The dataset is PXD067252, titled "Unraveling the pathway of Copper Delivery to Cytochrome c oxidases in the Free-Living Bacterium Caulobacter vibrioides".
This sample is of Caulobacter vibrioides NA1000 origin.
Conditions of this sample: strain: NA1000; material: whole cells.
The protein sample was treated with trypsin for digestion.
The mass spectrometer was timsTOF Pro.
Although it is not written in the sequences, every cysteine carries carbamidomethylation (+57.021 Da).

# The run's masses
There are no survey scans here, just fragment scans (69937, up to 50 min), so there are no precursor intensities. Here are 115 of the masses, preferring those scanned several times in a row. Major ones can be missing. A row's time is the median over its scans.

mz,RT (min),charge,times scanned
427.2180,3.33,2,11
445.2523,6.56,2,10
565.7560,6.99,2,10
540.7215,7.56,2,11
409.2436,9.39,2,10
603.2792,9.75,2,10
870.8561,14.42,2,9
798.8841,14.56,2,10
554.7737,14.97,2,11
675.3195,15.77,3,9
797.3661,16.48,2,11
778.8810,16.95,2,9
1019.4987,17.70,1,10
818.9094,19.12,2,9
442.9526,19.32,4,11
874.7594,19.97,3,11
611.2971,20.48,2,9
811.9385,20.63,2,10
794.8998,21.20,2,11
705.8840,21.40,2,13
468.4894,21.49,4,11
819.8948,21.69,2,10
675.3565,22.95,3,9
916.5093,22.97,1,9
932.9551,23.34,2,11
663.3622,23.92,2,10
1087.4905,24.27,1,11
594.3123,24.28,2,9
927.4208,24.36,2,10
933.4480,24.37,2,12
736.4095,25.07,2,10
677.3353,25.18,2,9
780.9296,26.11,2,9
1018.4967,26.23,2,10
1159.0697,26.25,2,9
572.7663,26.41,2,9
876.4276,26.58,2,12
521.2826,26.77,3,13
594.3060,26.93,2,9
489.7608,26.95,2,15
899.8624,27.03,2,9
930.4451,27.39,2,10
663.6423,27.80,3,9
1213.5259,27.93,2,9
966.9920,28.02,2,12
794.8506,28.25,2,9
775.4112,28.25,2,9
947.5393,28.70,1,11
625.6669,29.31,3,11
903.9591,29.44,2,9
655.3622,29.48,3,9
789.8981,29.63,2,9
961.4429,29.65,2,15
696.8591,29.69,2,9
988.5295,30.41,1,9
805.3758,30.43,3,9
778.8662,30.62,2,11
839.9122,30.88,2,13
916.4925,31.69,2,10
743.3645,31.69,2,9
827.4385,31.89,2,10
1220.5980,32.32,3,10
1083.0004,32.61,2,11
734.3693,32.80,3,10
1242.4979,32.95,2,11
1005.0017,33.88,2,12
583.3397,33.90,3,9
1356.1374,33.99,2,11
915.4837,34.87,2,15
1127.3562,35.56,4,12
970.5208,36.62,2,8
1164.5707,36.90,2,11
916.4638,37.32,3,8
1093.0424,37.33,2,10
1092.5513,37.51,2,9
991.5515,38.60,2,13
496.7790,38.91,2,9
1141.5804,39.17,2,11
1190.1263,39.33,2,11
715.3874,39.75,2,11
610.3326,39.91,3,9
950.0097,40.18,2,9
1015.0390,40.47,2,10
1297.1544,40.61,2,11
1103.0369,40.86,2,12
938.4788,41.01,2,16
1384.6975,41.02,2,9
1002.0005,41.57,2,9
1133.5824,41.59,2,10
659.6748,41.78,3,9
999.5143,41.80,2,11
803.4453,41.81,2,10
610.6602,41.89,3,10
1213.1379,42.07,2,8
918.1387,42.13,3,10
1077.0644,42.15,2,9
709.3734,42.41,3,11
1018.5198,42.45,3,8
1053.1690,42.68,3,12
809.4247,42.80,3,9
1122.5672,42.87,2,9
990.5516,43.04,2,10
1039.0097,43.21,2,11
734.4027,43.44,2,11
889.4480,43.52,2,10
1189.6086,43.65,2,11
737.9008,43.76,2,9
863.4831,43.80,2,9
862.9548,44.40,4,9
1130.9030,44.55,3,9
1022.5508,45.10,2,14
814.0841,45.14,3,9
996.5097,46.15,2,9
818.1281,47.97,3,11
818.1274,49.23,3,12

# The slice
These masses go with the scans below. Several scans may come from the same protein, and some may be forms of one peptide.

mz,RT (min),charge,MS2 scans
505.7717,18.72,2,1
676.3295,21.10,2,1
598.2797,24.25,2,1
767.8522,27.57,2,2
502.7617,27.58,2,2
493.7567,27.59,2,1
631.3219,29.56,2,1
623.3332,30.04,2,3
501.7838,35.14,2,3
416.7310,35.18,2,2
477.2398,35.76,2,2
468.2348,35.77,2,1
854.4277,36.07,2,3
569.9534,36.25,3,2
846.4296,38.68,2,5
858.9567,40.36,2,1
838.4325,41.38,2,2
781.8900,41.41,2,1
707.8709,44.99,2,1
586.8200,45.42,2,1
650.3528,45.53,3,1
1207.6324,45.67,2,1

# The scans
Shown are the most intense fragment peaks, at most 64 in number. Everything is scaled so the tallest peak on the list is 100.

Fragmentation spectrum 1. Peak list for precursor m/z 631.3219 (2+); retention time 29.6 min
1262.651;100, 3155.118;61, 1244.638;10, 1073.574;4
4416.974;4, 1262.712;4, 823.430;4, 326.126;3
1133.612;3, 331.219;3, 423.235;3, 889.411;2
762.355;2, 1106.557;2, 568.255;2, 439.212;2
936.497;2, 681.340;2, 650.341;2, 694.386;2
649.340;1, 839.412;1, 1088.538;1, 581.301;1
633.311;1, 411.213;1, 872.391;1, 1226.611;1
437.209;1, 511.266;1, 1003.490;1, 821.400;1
Peak identities: 1073.574 = y10; 823.430 = y8; 326.126 = b3; 423.235 = y4; 1106.557 = b11; 568.255 = b5; 439.212 = b4; 681.340 = b6; 694.386 = y7; 839.412 = b8; 581.301 = y6; 821.400 = b8-H2O
Candidates, best first: {"MGHIELASPVAH": 0.90}
Source protein: DNA-directed RNA polymerase subunit beta' (rpoC, Q9AAU1)

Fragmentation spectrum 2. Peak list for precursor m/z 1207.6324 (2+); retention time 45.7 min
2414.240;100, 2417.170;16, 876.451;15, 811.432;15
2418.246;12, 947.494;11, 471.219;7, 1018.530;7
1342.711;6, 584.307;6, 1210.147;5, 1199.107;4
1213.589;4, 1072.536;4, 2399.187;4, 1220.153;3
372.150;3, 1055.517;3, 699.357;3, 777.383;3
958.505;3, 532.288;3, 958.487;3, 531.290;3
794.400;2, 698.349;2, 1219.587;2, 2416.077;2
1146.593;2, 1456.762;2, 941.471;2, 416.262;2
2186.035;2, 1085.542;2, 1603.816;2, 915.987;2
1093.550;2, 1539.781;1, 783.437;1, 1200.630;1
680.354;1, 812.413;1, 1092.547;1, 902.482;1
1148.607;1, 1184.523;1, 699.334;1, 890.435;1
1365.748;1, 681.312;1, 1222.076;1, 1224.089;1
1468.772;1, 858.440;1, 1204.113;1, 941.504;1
Peak identities: 2414.240 = precursor; 876.451 = y7; 811.432 = b7; 947.494 = y8; 471.219 = b4; 1018.530 = y9; 1342.711 = y12; 584.307 = b5; 1199.107 = precursor-NH3 2+; 1072.536 = b9; 372.150 = b3; 1055.517 = b9-NH3; 958.505 = b8; 531.290 = y4; 794.400 = b7-NH3; 698.349 = b6; 1146.593 = y10; 1456.762 = y13; 941.471 = b8-NH3; 416.262 = y3; 1603.816 = y14; 915.987 = y16 2+; 783.437 = a7; 681.312 = b6-NH3; 858.440 = y7-H2O
Candidates, best first: {"NQEVLNIFNPVQAAPTFDQIR": 0.99}
Source protein: DNA-directed RNA polymerase subunit beta' (rpoC, Q9AAU1)

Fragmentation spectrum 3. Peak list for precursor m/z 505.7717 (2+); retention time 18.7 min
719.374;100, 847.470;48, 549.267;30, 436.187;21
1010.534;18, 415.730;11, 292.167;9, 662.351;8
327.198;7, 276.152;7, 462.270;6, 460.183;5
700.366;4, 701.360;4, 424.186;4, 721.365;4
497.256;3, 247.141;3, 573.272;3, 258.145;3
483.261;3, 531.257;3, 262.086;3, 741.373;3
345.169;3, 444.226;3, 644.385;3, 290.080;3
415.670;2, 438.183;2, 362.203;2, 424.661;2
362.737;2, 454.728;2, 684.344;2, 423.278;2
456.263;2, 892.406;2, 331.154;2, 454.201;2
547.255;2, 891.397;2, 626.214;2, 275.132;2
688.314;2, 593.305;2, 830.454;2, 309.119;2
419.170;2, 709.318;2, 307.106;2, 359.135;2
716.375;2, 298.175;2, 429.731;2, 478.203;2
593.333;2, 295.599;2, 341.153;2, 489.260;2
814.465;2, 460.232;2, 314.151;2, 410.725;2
Peak identities: 719.374 = y6; 847.470 = y7; 549.267 = y4; 436.187 = y3; 1010.534 = precursor; 415.730 = y7-NH3 2+; 292.167 = b2; 662.351 = y5; 276.152 = y2; 462.270 = b4; 701.360 = y6-H2O; 497.256 = precursor-NH3 2+; 258.145 = y2-H2O; 531.257 = y4-H2O; 262.086 = int CE-CO; 444.226 = int GIIC; 290.080 = int CE; 830.454 = y7-NH3
Candidates, best first: {"YKGIICEK": 0.99}
Source protein: DNA-directed RNA polymerase subunit beta' (rpoC, Q9AAU1)

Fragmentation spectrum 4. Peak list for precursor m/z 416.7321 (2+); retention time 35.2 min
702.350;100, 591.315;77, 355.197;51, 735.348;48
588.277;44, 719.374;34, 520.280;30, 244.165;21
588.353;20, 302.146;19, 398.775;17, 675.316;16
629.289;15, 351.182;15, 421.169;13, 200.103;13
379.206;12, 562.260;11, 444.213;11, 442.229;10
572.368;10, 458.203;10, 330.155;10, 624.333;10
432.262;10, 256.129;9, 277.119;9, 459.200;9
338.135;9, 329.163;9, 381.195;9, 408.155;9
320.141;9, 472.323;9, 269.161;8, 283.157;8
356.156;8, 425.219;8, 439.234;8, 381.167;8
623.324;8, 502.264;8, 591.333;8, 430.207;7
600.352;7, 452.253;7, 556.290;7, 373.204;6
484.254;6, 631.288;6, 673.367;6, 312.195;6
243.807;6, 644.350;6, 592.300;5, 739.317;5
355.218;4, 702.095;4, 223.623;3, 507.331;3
Peak identities: 702.350 = y6-NH3; 591.315 = y5; 355.197 = y3-H2O; 719.374 = y6; 520.280 = y4; 244.165 = y2; 351.182 = y6-H2O 2+; 502.264 = y4-H2O; 373.204 = y3
Candidates, best first: {"IQAFEPK": 0.99}
Source protein: DNA-directed RNA polymerase subunit beta' (rpoC, Q9AAU1)

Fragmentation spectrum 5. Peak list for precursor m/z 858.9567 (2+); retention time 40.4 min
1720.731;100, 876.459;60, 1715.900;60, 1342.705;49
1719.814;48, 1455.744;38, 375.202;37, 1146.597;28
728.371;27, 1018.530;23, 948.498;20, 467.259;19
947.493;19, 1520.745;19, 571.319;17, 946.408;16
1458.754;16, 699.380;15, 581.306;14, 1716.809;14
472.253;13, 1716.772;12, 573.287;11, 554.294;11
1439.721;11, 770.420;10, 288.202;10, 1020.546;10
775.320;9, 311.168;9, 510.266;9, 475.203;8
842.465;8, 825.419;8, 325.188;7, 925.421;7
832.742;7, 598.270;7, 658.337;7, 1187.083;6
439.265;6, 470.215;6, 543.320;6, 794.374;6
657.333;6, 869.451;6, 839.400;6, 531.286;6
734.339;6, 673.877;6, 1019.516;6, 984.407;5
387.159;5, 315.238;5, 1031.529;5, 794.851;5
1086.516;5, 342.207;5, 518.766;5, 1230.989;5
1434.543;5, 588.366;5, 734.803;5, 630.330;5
Relative to scan 2, this peptide measures about 697.35 Da lighter. Recurring here: scan 2's y4, y7, y8, y9, y10 and y12.
Peak identities: 876.459 = y7; 1342.705 = y12; 375.202 = b3; 1146.597 = y10; 1018.530 = y9; 948.498 = y8 isotope; 467.259 = int PVQAA; 947.493 = y8; 571.319 = b5; 699.380 = b6; 472.253 = b4; 554.294 = b5-NH3; 1439.721 = y13-NH3; 770.420 = b7; 288.202 = y2; 325.188 = int PVQ; 531.286 = y4
Candidates, best first: {"IFNPVQAAPTFDQIR": 0.99}
Source protein: DNA-directed RNA polymerase subunit beta' (rpoC, Q9AAU1)

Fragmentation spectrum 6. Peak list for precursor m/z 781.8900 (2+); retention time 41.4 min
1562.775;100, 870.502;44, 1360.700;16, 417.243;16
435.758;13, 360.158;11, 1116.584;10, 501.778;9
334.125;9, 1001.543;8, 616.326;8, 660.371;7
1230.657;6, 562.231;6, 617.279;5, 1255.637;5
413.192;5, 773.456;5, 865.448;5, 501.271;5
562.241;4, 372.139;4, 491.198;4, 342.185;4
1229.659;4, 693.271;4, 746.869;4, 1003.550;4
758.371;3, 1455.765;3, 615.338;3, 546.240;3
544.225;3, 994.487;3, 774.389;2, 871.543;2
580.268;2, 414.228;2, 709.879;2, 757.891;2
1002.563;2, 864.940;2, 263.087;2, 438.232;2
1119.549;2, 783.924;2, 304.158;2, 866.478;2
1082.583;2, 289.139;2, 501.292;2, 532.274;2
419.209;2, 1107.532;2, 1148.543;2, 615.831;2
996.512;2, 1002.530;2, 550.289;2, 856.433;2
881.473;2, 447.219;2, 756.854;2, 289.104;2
Peak identities: 1562.775 = precursor; 870.502 = y7; 1360.700 = y11; 417.243 = y3; 435.758 = y7 2+; 360.158 = int MLD; 1116.584 = y9; 334.125 = b3; 1001.543 = y8; 660.371 = y5; 1230.657 = y10 isotope; 773.456 = y6; 501.271 = y8 2+; 562.241 = b5; 491.198 = int MMLD; 342.185 = int MPL; 1229.659 = y10; 693.271 = b6; 615.338 = y10 2+; 544.225 = b5-H2O; 304.158 = y2; 532.274 = y4
Candidates, best first: {"AMMLDMPLKDIER": 0.99}
Source protein: DNA-directed RNA polymerase subunit beta' (rpoC, Q9AAU1)

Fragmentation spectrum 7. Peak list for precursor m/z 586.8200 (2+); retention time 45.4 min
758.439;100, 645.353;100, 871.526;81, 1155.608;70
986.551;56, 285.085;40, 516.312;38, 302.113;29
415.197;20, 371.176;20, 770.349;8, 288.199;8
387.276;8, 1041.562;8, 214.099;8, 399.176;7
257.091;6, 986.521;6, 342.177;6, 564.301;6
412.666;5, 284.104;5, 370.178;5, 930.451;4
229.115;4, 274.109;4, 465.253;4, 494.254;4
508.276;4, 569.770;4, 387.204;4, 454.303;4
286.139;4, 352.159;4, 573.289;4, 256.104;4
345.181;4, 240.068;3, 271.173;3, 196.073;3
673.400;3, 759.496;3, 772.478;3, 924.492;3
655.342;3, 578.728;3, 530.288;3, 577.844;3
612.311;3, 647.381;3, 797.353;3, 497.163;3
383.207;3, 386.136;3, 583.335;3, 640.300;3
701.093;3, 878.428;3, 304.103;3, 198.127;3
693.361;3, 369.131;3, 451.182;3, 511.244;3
Peak identities: 758.439 = y6; 645.353 = y5; 871.526 = y7; 986.551 = y8; 516.312 = y4; 302.113 = b2; 415.197 = b3; 288.199 = y2; 387.276 = y3; 284.104 = b2-H2O; 387.204 = a3; 271.173 = y2-NH3
Candidates, best first: {"WDILEEVIR": 0.99}
Source protein: DNA-directed RNA polymerase subunit beta' (rpoC, Q9AAU1)

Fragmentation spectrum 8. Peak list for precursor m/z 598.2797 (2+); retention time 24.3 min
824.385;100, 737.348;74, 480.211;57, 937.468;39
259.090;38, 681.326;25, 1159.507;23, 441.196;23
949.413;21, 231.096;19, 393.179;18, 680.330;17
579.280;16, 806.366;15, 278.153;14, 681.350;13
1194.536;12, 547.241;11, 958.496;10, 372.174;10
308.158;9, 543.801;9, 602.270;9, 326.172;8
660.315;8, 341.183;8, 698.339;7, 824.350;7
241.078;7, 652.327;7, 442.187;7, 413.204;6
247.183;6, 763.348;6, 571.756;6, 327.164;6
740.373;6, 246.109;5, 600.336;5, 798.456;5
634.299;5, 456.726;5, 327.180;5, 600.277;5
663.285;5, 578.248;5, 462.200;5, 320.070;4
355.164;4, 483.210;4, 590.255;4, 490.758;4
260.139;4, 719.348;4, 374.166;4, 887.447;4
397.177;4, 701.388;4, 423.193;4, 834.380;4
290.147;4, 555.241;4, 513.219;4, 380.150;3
Peak identities: 824.385 = y8; 737.348 = y7; 480.211 = y4; 937.468 = y9; 259.090 = b2; 441.196 = b4-H2O; 231.096 = a2; 393.179 = y3; 680.330 = y6; 579.280 = y5; 806.366 = y8-H2O; 278.153 = y2; 372.174 = b3; 698.339 = b7-H2O; 241.078 = b2-H2O; 246.109 = int SGT; 462.200 = y4-H2O; 719.348 = y7-H2O; 290.147 = y5 2+
Candidates, best first: {"EELSGTVSDMK": 0.99}
Source protein: DNA-directed RNA polymerase subunit beta' (rpoC, Q9AAU1)

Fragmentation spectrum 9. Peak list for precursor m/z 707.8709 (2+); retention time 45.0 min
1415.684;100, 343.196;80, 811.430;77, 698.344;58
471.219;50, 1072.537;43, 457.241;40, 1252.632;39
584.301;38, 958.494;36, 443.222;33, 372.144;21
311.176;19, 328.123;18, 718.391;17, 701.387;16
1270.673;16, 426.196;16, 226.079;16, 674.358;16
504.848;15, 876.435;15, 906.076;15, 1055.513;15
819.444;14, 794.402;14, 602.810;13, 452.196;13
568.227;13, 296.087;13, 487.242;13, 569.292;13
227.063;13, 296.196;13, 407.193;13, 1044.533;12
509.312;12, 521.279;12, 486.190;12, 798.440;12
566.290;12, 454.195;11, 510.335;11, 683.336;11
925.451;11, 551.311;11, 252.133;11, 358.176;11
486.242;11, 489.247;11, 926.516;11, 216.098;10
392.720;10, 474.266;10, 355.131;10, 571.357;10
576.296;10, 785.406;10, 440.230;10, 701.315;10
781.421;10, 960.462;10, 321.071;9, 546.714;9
Against scan 2, this peptide measures about 999.52 Da lighter. The peaks in common include scan 2's b4, b5, b6, b7, b8 and b9. Moved by the same mass: that scan's y12 to 343.196 (y3 here), y13 to 457.241 (y4 here).
Peak identities: 343.196 = y3; 811.430 = b7; 698.344 = b6; 471.219 = b4; 1072.537 = b9; 457.241 = y4; 584.301 = b5; 958.494 = b8; 443.222 = a4; 226.079 = b2-NH3; 1055.513 = b9-NH3; 794.402 = b7-NH3; 566.290 = b5-H2O; 454.195 = b4-NH3; 489.247 = int NIFN
Candidates, best first: {"NQEVLNIFNPVQ": 0.99}
Source protein: DNA-directed RNA polymerase subunit beta' (rpoC, Q9AAU1)

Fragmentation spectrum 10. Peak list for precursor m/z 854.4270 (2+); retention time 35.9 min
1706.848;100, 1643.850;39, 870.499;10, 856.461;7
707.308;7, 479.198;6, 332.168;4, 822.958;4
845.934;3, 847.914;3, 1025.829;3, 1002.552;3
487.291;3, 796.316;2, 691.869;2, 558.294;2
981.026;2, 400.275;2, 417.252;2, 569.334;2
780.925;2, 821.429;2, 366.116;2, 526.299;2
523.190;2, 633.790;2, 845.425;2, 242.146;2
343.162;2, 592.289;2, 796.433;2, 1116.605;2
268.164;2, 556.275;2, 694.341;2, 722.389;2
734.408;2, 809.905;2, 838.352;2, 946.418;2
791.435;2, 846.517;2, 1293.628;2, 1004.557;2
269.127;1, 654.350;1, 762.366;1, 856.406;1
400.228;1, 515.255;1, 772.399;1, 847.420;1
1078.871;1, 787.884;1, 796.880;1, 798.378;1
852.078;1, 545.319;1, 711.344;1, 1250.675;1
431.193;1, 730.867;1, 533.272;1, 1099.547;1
Relative to scan 6, this peptide measures about 145.07 Da heavier. Shared peaks include that scan's y3 and y7. Shifted by that mass: scan 6's b3 to 479.198 (b4 here), b5 to 707.308 (b6 here), b6 to 838.352 (b7 here).
Peak identities: 870.499 = y7; 707.308 = b6; 479.198 = b4; 332.168 = b3; 845.934 = precursor-H2O 2+ isotope; 417.252 = y3; 845.425 = precursor-H2O 2+; 592.289 = b5; 268.164 = b3-CH4SO; 694.341 = b12-NH3 2+; 838.352 = b7; 762.366 = y12 2+; 515.255 = y4-NH3; 1099.547 = y9-NH3
Candidates, best first: {"IAM(+15.99)M(+15.99)LDMPLKDIER": 0.90}
Source protein: DNA-directed RNA polymerase subunit beta' (rpoC, Q9AAU1)

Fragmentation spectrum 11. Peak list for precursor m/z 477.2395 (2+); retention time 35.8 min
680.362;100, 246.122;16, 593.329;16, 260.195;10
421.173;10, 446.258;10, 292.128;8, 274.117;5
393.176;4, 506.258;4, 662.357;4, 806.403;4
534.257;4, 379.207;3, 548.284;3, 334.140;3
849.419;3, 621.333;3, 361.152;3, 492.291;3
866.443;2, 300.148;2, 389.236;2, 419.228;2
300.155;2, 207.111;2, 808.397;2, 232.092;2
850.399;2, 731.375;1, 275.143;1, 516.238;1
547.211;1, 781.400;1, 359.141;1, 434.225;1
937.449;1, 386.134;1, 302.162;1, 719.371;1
Peak identities: 680.362 = y6; 246.122 = a2; 593.329 = y5; 260.195 = y2; 421.173 = int SFGE; 446.258 = y4; 292.128 = int SFG; 274.117 = b2; 662.357 = y6-H2O; 334.140 = int FGE; 849.419 = y7-NH3; 361.152 = b3; 866.443 = y7; 389.236 = y3; 300.155 = int GEI
Candidates, best first: {"SWSFGEIK": 0.99}
Source protein: DNA-directed RNA polymerase subunit beta' (rpoC, Q9AAU1)

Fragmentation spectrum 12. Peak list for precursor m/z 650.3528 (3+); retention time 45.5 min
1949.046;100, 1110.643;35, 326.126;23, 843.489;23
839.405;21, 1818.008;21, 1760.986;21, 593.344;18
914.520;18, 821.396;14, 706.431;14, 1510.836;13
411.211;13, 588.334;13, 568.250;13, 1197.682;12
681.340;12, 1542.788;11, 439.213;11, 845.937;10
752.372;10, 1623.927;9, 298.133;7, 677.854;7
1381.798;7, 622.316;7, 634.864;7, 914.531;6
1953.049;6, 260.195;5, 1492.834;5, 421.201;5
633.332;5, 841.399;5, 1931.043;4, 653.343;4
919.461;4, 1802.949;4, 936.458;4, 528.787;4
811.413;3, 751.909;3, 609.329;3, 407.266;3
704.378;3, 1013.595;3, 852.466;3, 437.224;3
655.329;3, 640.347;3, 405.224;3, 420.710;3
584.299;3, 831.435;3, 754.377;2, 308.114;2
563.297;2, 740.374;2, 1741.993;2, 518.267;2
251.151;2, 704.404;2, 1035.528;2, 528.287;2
Relative to scan 1, the neutral mass is about 687.41 Da heavier. Recurring here: scan 1's b3, b4, b5, b6 and b8. Moved by the same mass: that scan's y4 to 1110.643 (y9 here), y7 to 1381.798 (y12 here), y8 to 1510.836 (y13 here), y10 to 1760.986 (y15 here).
Peak identities: 1949.046 = precursor; 1110.643 = y9; 326.126 = b3; 843.489 = y6; 839.405 = b8; 1818.008 = y16; 1760.986 = y15; 593.344 = y4; 914.520 = y7; 821.396 = b8-H2O; 706.431 = y5; 1510.836 = y13; 568.250 = b5; 1197.682 = y10; 681.340 = b6; 1542.788 = b14; 439.213 = b4; 752.372 = b7; 1623.927 = y14; 298.133 = a3; 1381.798 = y12; 622.316 = b12 2+; 634.864 = y11 2+; 260.195 = y2; 1492.834 = y13-H2O; 421.201 = b4-H2O; 653.343 = a6; 1802.949 = b16; 936.458 = b9; 811.413 = a8; 407.266 = y3; 1013.595 = y8; 405.224 = int PVAH; 584.299 = int HIWF; 308.114 = b3-H2O; 518.267 = b10 2+; 251.151 = int HI; 1035.528 = b10
Candidates, best first: {"MGHIELASPVAHIWFLK": 0.99}
Source protein: DNA-directed RNA polymerase subunit beta' (rpoC, Q9AAU1)

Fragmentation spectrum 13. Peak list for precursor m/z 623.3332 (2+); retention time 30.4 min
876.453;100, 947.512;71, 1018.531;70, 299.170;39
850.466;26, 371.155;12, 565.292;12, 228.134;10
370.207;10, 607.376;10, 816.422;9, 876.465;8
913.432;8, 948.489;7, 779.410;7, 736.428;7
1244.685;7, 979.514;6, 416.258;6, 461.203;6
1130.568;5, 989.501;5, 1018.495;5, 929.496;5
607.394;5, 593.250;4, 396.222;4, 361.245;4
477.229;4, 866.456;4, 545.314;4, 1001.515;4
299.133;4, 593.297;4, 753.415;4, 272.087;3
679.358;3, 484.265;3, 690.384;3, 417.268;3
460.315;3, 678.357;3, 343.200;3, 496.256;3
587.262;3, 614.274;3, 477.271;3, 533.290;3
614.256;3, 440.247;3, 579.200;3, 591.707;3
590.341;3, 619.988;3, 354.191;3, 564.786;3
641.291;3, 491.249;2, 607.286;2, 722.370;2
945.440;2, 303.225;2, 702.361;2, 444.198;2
Against scan 5, this peptide measures about 471.25 Da lighter. Recurring here: scan 5's y7 and y9. Shifted by that mass: scan 5's b6 to 228.134 (b2 here), b7 to 299.170 (b3 here).
Peak identities: 876.453 = y7; 1018.531 = y9; 299.170 = b3; 565.292 = y10-NH3 2+; 228.134 = b2; 370.207 = b4; 779.410 = y6; 416.258 = y3; 461.203 = int PTFD; 929.496 = y8-H2O; 1001.515 = y9-NH3; 678.357 = y5; 564.786 = y10-H2O 2+
Candidates, best first: {"VQAAPTFDQIR": 0.99}
Source protein: DNA-directed RNA polymerase subunit beta' (rpoC, Q9AAU1)

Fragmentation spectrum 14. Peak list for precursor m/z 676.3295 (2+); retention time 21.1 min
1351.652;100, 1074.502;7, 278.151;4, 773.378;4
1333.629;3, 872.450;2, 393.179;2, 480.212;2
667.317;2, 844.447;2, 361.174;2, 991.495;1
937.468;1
Against scan 8, the neutral mass is about 156.10 Da heavier. Recurring here: scan 8's y2, y3, y4 and y9.
Peak identities: 1351.652 = precursor; 1074.502 = b10; 278.151 = y2; 773.378 = b7; 872.450 = b8; 393.179 = y3; 480.212 = y4; 667.317 = precursor-H2O 2+; 844.447 = a8; 937.468 = y9
Candidates, best first: {"REELSGTVSDMK": 0.90}
Source protein: DNA-directed RNA polymerase subunit beta' (rpoC, Q9AAU1)

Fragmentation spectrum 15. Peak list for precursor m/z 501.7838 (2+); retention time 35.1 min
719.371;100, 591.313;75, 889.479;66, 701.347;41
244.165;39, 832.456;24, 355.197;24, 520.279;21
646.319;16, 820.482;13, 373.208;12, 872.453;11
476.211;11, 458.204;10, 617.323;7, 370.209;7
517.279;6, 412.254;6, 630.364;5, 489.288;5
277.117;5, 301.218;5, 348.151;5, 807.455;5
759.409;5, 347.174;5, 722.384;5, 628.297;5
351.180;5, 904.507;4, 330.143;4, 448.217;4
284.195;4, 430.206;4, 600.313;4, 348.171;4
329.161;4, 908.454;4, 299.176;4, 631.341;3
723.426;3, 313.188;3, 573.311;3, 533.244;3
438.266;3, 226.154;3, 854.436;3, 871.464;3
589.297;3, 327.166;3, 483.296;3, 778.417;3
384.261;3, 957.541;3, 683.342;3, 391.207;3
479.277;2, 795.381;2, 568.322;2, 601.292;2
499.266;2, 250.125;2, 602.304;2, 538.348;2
Relative to scan 4, this peptide measures about 170.10 Da heavier. The peaks in common include scan 4's y2, y3, y4, y5 and y6.
Peak identities: 719.371 = y6; 591.313 = y5; 889.479 = y8; 244.165 = y2; 832.456 = y7; 355.197 = y3-H2O; 520.279 = y4; 373.208 = y3; 872.453 = y8-NH3; 476.211 = int QAFE; 370.209 = int GIQA; 412.254 = b4; 630.364 = b6; 277.117 = int FE; 759.409 = b7; 351.180 = y6-H2O 2+; 284.195 = b3; 313.188 = int IQA; 573.311 = y5-H2O; 226.154 = y2-H2O; 871.464 = y8-H2O; 483.296 = b5; 384.261 = a4
Candidates, best first: {"LGIQAFEPK": 0.99}
Source protein: DNA-directed RNA polymerase subunit beta' (rpoC, Q9AAU1)

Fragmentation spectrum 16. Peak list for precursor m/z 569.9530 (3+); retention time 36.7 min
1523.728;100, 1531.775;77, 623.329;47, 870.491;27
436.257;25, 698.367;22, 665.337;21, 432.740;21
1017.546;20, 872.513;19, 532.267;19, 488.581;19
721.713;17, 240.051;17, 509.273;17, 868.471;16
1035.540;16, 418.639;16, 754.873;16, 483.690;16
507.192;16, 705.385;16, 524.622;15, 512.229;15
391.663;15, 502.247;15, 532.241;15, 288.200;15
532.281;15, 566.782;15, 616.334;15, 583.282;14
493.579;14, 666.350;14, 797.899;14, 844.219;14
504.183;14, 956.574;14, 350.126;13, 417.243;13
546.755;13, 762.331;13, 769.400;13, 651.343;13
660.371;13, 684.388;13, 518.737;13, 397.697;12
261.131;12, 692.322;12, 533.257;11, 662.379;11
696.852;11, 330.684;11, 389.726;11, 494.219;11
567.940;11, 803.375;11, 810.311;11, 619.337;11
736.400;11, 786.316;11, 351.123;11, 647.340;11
Relative to scan 6, the neutral mass is about 145.07 Da heavier. Shared peaks include scan 6's y3, y4, y5 and y7.
Peak identities: 1523.728 = y12; 623.329 = y10 2+; 870.491 = y7; 1017.546 = y8; 532.267 = y4; 509.273 = y8 2+; 507.192 = int MM(+15.99)LD; 566.782 = y9 2+; 797.899 = y13 2+; 417.243 = y3; 660.371 = y5; 696.852 = y11 2+; 330.684 = y5 2+
Candidates, best first: {"IAMM(+15.99)LDM(+15.99)PLKDIER": 0.90, "IAM(+15.99)MLDM(+15.99)PLKDIER": 0.05}
Source protein: DNA-directed RNA polymerase subunit beta' (rpoC, Q9AAU1)

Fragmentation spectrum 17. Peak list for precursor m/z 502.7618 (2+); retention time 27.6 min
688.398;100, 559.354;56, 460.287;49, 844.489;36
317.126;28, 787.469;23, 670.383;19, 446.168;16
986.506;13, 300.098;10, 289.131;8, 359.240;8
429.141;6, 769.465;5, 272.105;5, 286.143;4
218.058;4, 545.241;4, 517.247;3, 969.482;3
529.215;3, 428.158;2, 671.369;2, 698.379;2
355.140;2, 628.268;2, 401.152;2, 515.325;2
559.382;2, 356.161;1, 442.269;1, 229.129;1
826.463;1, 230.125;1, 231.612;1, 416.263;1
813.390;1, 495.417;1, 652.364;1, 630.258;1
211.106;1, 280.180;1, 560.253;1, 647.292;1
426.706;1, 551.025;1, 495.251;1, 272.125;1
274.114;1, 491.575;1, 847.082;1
Peak identities: 688.398 = y6; 559.354 = y5; 460.287 = y4; 844.489 = y8; 317.126 = b3; 787.469 = y7; 670.383 = y6-H2O; 446.168 = b4; 289.131 = a3; 359.240 = y3; 769.465 = y7-H2O; 218.058 = b2; 545.241 = b5; 517.247 = a5; 428.158 = b4-H2O; 671.369 = y6-NH3; 628.268 = b6-H2O; 442.269 = y4-H2O; 229.129 = y2-NH3; 826.463 = y8-H2O; 280.180 = y5 2+
Candidates, best first: {"CGVEVTLAR": 0.99}
Source protein: DNA-directed RNA polymerase subunit beta' (rpoC, Q9AAU1)

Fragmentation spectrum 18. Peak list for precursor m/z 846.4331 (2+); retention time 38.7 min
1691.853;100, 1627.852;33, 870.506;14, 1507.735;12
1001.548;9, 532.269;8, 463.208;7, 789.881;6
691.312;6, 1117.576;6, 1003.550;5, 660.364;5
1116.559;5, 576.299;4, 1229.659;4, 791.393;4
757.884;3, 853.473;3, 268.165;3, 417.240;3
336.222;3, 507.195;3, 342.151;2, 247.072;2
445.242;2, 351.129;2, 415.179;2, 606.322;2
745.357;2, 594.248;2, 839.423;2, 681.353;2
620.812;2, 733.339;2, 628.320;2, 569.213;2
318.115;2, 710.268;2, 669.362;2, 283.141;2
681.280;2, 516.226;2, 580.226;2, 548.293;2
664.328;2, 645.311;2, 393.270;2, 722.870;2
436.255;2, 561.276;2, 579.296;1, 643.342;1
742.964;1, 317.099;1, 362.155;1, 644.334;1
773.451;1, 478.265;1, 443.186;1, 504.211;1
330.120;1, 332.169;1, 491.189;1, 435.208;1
Relative to scan 16, this peptide measures about 15.99 Da lighter. Recurring here: that scan's y3, y4, y5 and y7. Shifted by that mass: that scan's y8 to 1001.548, y12 to 1507.735.
Peak identities: 1691.853 = precursor; 870.506 = y7; 1507.735 = y12; 1001.548 = y8; 532.269 = y4; 463.208 = b4; 789.881 = y13 2+; 691.312 = b6; 660.364 = y5; 1116.559 = y9; 576.299 = b5; 1229.659 = y10; 853.473 = y7-NH3; 268.165 = b3-CH4SO; 417.240 = y3; 507.195 = int M(+15.99)MLD; 606.322 = y10-H2O 2+; 745.357 = y12-H2O 2+; 548.293 = a5; 643.342 = y5-NH3; 773.451 = y6; 332.169 = b3; 435.208 = a4
Candidates, best first: {"IAM(+15.99)MLDMPLKDIER": 0.70, "IAMM(+15.99)LDMPLKDIER": 0.30}
Source protein: DNA-directed RNA polymerase subunit beta' (rpoC, Q9AAU1)

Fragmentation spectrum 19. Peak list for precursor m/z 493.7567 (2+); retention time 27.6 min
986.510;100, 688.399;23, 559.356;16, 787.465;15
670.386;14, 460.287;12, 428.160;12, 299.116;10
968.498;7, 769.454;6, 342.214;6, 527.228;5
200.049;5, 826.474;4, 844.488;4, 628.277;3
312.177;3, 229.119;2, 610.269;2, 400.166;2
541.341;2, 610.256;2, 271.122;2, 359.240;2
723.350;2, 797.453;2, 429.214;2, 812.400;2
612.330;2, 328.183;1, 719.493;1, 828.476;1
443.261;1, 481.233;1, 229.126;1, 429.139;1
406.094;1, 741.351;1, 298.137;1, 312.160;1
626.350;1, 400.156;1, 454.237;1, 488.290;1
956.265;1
Peak identities: no ion series assigned
Candidates, best first: unknown

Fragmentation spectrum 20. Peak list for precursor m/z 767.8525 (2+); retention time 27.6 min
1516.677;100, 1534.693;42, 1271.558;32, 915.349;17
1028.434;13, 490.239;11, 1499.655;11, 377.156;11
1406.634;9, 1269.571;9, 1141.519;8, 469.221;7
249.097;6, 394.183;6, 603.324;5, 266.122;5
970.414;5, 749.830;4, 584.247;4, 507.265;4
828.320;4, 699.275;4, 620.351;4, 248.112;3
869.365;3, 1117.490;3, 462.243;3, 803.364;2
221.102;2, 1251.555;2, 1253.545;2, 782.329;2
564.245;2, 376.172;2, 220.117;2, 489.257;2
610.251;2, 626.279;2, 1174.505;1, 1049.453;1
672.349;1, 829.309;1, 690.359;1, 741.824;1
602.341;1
Peak identities: 1534.693 = precursor; 915.349 = y7; 1028.434 = y8; 490.239 = b4-NH3; 377.156 = b3-NH3; 1406.634 = y11; 1269.571 = y10; 1141.519 = y9; 469.221 = y3; 249.097 = b2-NH3; 394.183 = b3; 603.324 = b5-NH3; 266.122 = b2; 584.247 = y4; 507.265 = b4; 828.320 = y6; 699.275 = y5; 620.351 = b5; 248.112 = b2-H2O; 1251.555 = y10-H2O; 376.172 = b3-H2O; 489.257 = b4-H2O; 1049.453 = b9-NH3; 690.359 = b6-NH3; 602.341 = b5-H2O
Candidates, best first: {"QHQLLSEDDYMR": 0.99}
Source protein: DNA-directed RNA polymerase subunit beta' (rpoC, Q9AAU1)

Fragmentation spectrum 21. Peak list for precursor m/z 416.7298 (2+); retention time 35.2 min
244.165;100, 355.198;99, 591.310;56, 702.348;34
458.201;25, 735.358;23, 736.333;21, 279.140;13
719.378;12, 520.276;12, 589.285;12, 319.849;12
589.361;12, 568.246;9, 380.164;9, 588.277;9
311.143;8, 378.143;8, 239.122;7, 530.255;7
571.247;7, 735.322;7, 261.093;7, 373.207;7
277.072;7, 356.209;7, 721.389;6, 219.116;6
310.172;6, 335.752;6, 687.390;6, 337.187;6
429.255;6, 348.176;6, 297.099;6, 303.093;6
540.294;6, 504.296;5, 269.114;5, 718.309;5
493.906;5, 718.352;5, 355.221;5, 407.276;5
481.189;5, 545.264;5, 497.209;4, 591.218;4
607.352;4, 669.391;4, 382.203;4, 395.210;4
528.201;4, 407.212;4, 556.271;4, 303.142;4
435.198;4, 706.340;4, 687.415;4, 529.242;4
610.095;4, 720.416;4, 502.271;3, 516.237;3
Same precursor as scan 4 and at about the same time. Recurring here: scan 4's y2, y3, y4, y5 and y6.
Peak identities: 244.165 = y2; 355.198 = y3-H2O; 591.310 = y5; 702.348 = y6-NH3; 719.378 = y6; 520.276 = y4; 373.207 = y3
Candidates, best first: {"IQAFEPK": 0.99}
Source protein: DNA-directed RNA polymerase subunit beta' (rpoC, Q9AAU1)

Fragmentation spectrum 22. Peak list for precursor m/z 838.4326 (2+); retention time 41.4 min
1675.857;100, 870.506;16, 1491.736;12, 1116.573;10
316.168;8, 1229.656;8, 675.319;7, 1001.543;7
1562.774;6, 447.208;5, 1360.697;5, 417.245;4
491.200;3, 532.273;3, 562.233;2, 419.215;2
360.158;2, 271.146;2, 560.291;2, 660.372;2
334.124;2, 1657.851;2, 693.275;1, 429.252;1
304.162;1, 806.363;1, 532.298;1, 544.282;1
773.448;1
Against scan 16, the neutral mass is about 31.99 Da lighter. Recurring here: scan 16's y3, y4, y5 and y7. Moved by the same mass: scan 16's y12 to 1491.736.
Peak identities: 1675.857 = precursor; 870.506 = y7; 1491.736 = y12; 1116.573 = y9; 316.168 = b3; 1229.656 = y10; 675.319 = b6; 1001.543 = y8; 1562.774 = y13; 447.208 = b4; 1360.697 = y11; 417.245 = y3; 491.200 = int MMLD; 532.273 = y4; 419.215 = a4; 360.158 = int MLD; 560.291 = b5; 660.372 = y5; 334.124 = int AMM; 304.162 = y2; 806.363 = b7; 532.298 = a5; 773.448 = y6
Candidates, best first: {"IAMMLDMPLKDIER": 0.99}
Source protein: DNA-directed RNA polymerase subunit beta' (rpoC, Q9AAU1)

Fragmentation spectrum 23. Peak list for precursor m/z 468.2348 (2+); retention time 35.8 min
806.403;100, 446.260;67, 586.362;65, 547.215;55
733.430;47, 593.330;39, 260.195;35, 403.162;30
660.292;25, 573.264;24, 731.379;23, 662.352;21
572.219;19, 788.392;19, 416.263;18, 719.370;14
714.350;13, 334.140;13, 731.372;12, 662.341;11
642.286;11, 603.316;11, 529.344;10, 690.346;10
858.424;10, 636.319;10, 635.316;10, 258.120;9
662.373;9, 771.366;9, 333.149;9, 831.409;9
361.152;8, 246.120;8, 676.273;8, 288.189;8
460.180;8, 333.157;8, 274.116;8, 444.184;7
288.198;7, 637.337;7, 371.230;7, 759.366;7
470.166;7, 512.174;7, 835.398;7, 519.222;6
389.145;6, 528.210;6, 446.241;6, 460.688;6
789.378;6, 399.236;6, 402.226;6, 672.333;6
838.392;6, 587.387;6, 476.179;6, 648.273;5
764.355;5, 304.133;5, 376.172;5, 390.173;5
Relative to scan 11, the neutral mass is about 18.01 Da lighter. Recurring here: that scan's b2, y2, y4 and y5. Moved by the same mass: that scan's y6 to 662.352.
Peak identities: 446.260 = y4; 593.330 = y5; 260.195 = y2; 403.162 = int S(-18.01)FGE; 662.352 = y6; 334.140 = int FGE; 831.409 = y7-NH3; 246.120 = a2; 676.273 = b6; 274.116 = b2; 371.230 = y3-H2O; 648.273 = a6
Candidates, best first: {"SWS(-18.01)FGEIK": 0.85, "something unlisted": 0.15}
Source protein: DNA-directed RNA polymerase subunit beta' (rpoC, Q9AAU1)

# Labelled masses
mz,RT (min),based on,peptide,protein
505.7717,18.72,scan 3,YKGIICEK,rpoC
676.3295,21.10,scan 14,REELSGTVSDMK,rpoC
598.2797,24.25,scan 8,EELSGTVSDMK,rpoC
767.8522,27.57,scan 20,QHQLLSEDDYMR,rpoC
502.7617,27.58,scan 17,CGVEVTLAR,rpoC
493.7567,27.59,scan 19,unknown,-
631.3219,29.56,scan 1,MGHIELASPVAH,rpoC
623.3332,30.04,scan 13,VQAAPTFDQIR,rpoC
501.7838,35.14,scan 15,LGIQAFEPK,rpoC
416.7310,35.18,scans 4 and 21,IQAFEPK,rpoC
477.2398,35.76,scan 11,SWSFGEIK,rpoC
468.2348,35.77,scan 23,SWS(-18.01)FGEIK,rpoC
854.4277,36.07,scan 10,IAM(+15.99)M(+15.99)LDMPLKDIER,rpoC
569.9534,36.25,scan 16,IAMM(+15.99)LDM(+15.99)PLKDIER (site uncertain),rpoC
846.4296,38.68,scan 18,IAM(+15.99)MLDMPLKDIER (site uncertain),rpoC
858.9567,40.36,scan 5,IFNPVQAAPTFDQIR,rpoC
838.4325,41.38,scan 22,IAMMLDMPLKDIER,rpoC
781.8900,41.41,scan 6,AMMLDMPLKDIER,rpoC
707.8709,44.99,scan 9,NQEVLNIFNPVQ,rpoC
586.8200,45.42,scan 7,WDILEEVIR,rpoC
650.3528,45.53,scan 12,MGHIELASPVAHIWFLK,rpoC
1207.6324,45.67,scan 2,NQEVLNIFNPVQAAPTFDQIR,rpoC

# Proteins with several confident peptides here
- Scans 1, 2, 3, 4, 5, 6, 7, 8, 9, 10, 11, 12, 13, 14, 15, 16, 17, 18, 20, 21, 22 and 23: 17 peptides of DNA-directed RNA polymerase subunit beta' (rpoC, Q9AAU1). These scans cover residues 2-22, 33-40, 81-97, 103-119, 125-138, 157-168, 204-215, 411-419 and 434-442 of its 1396 residues.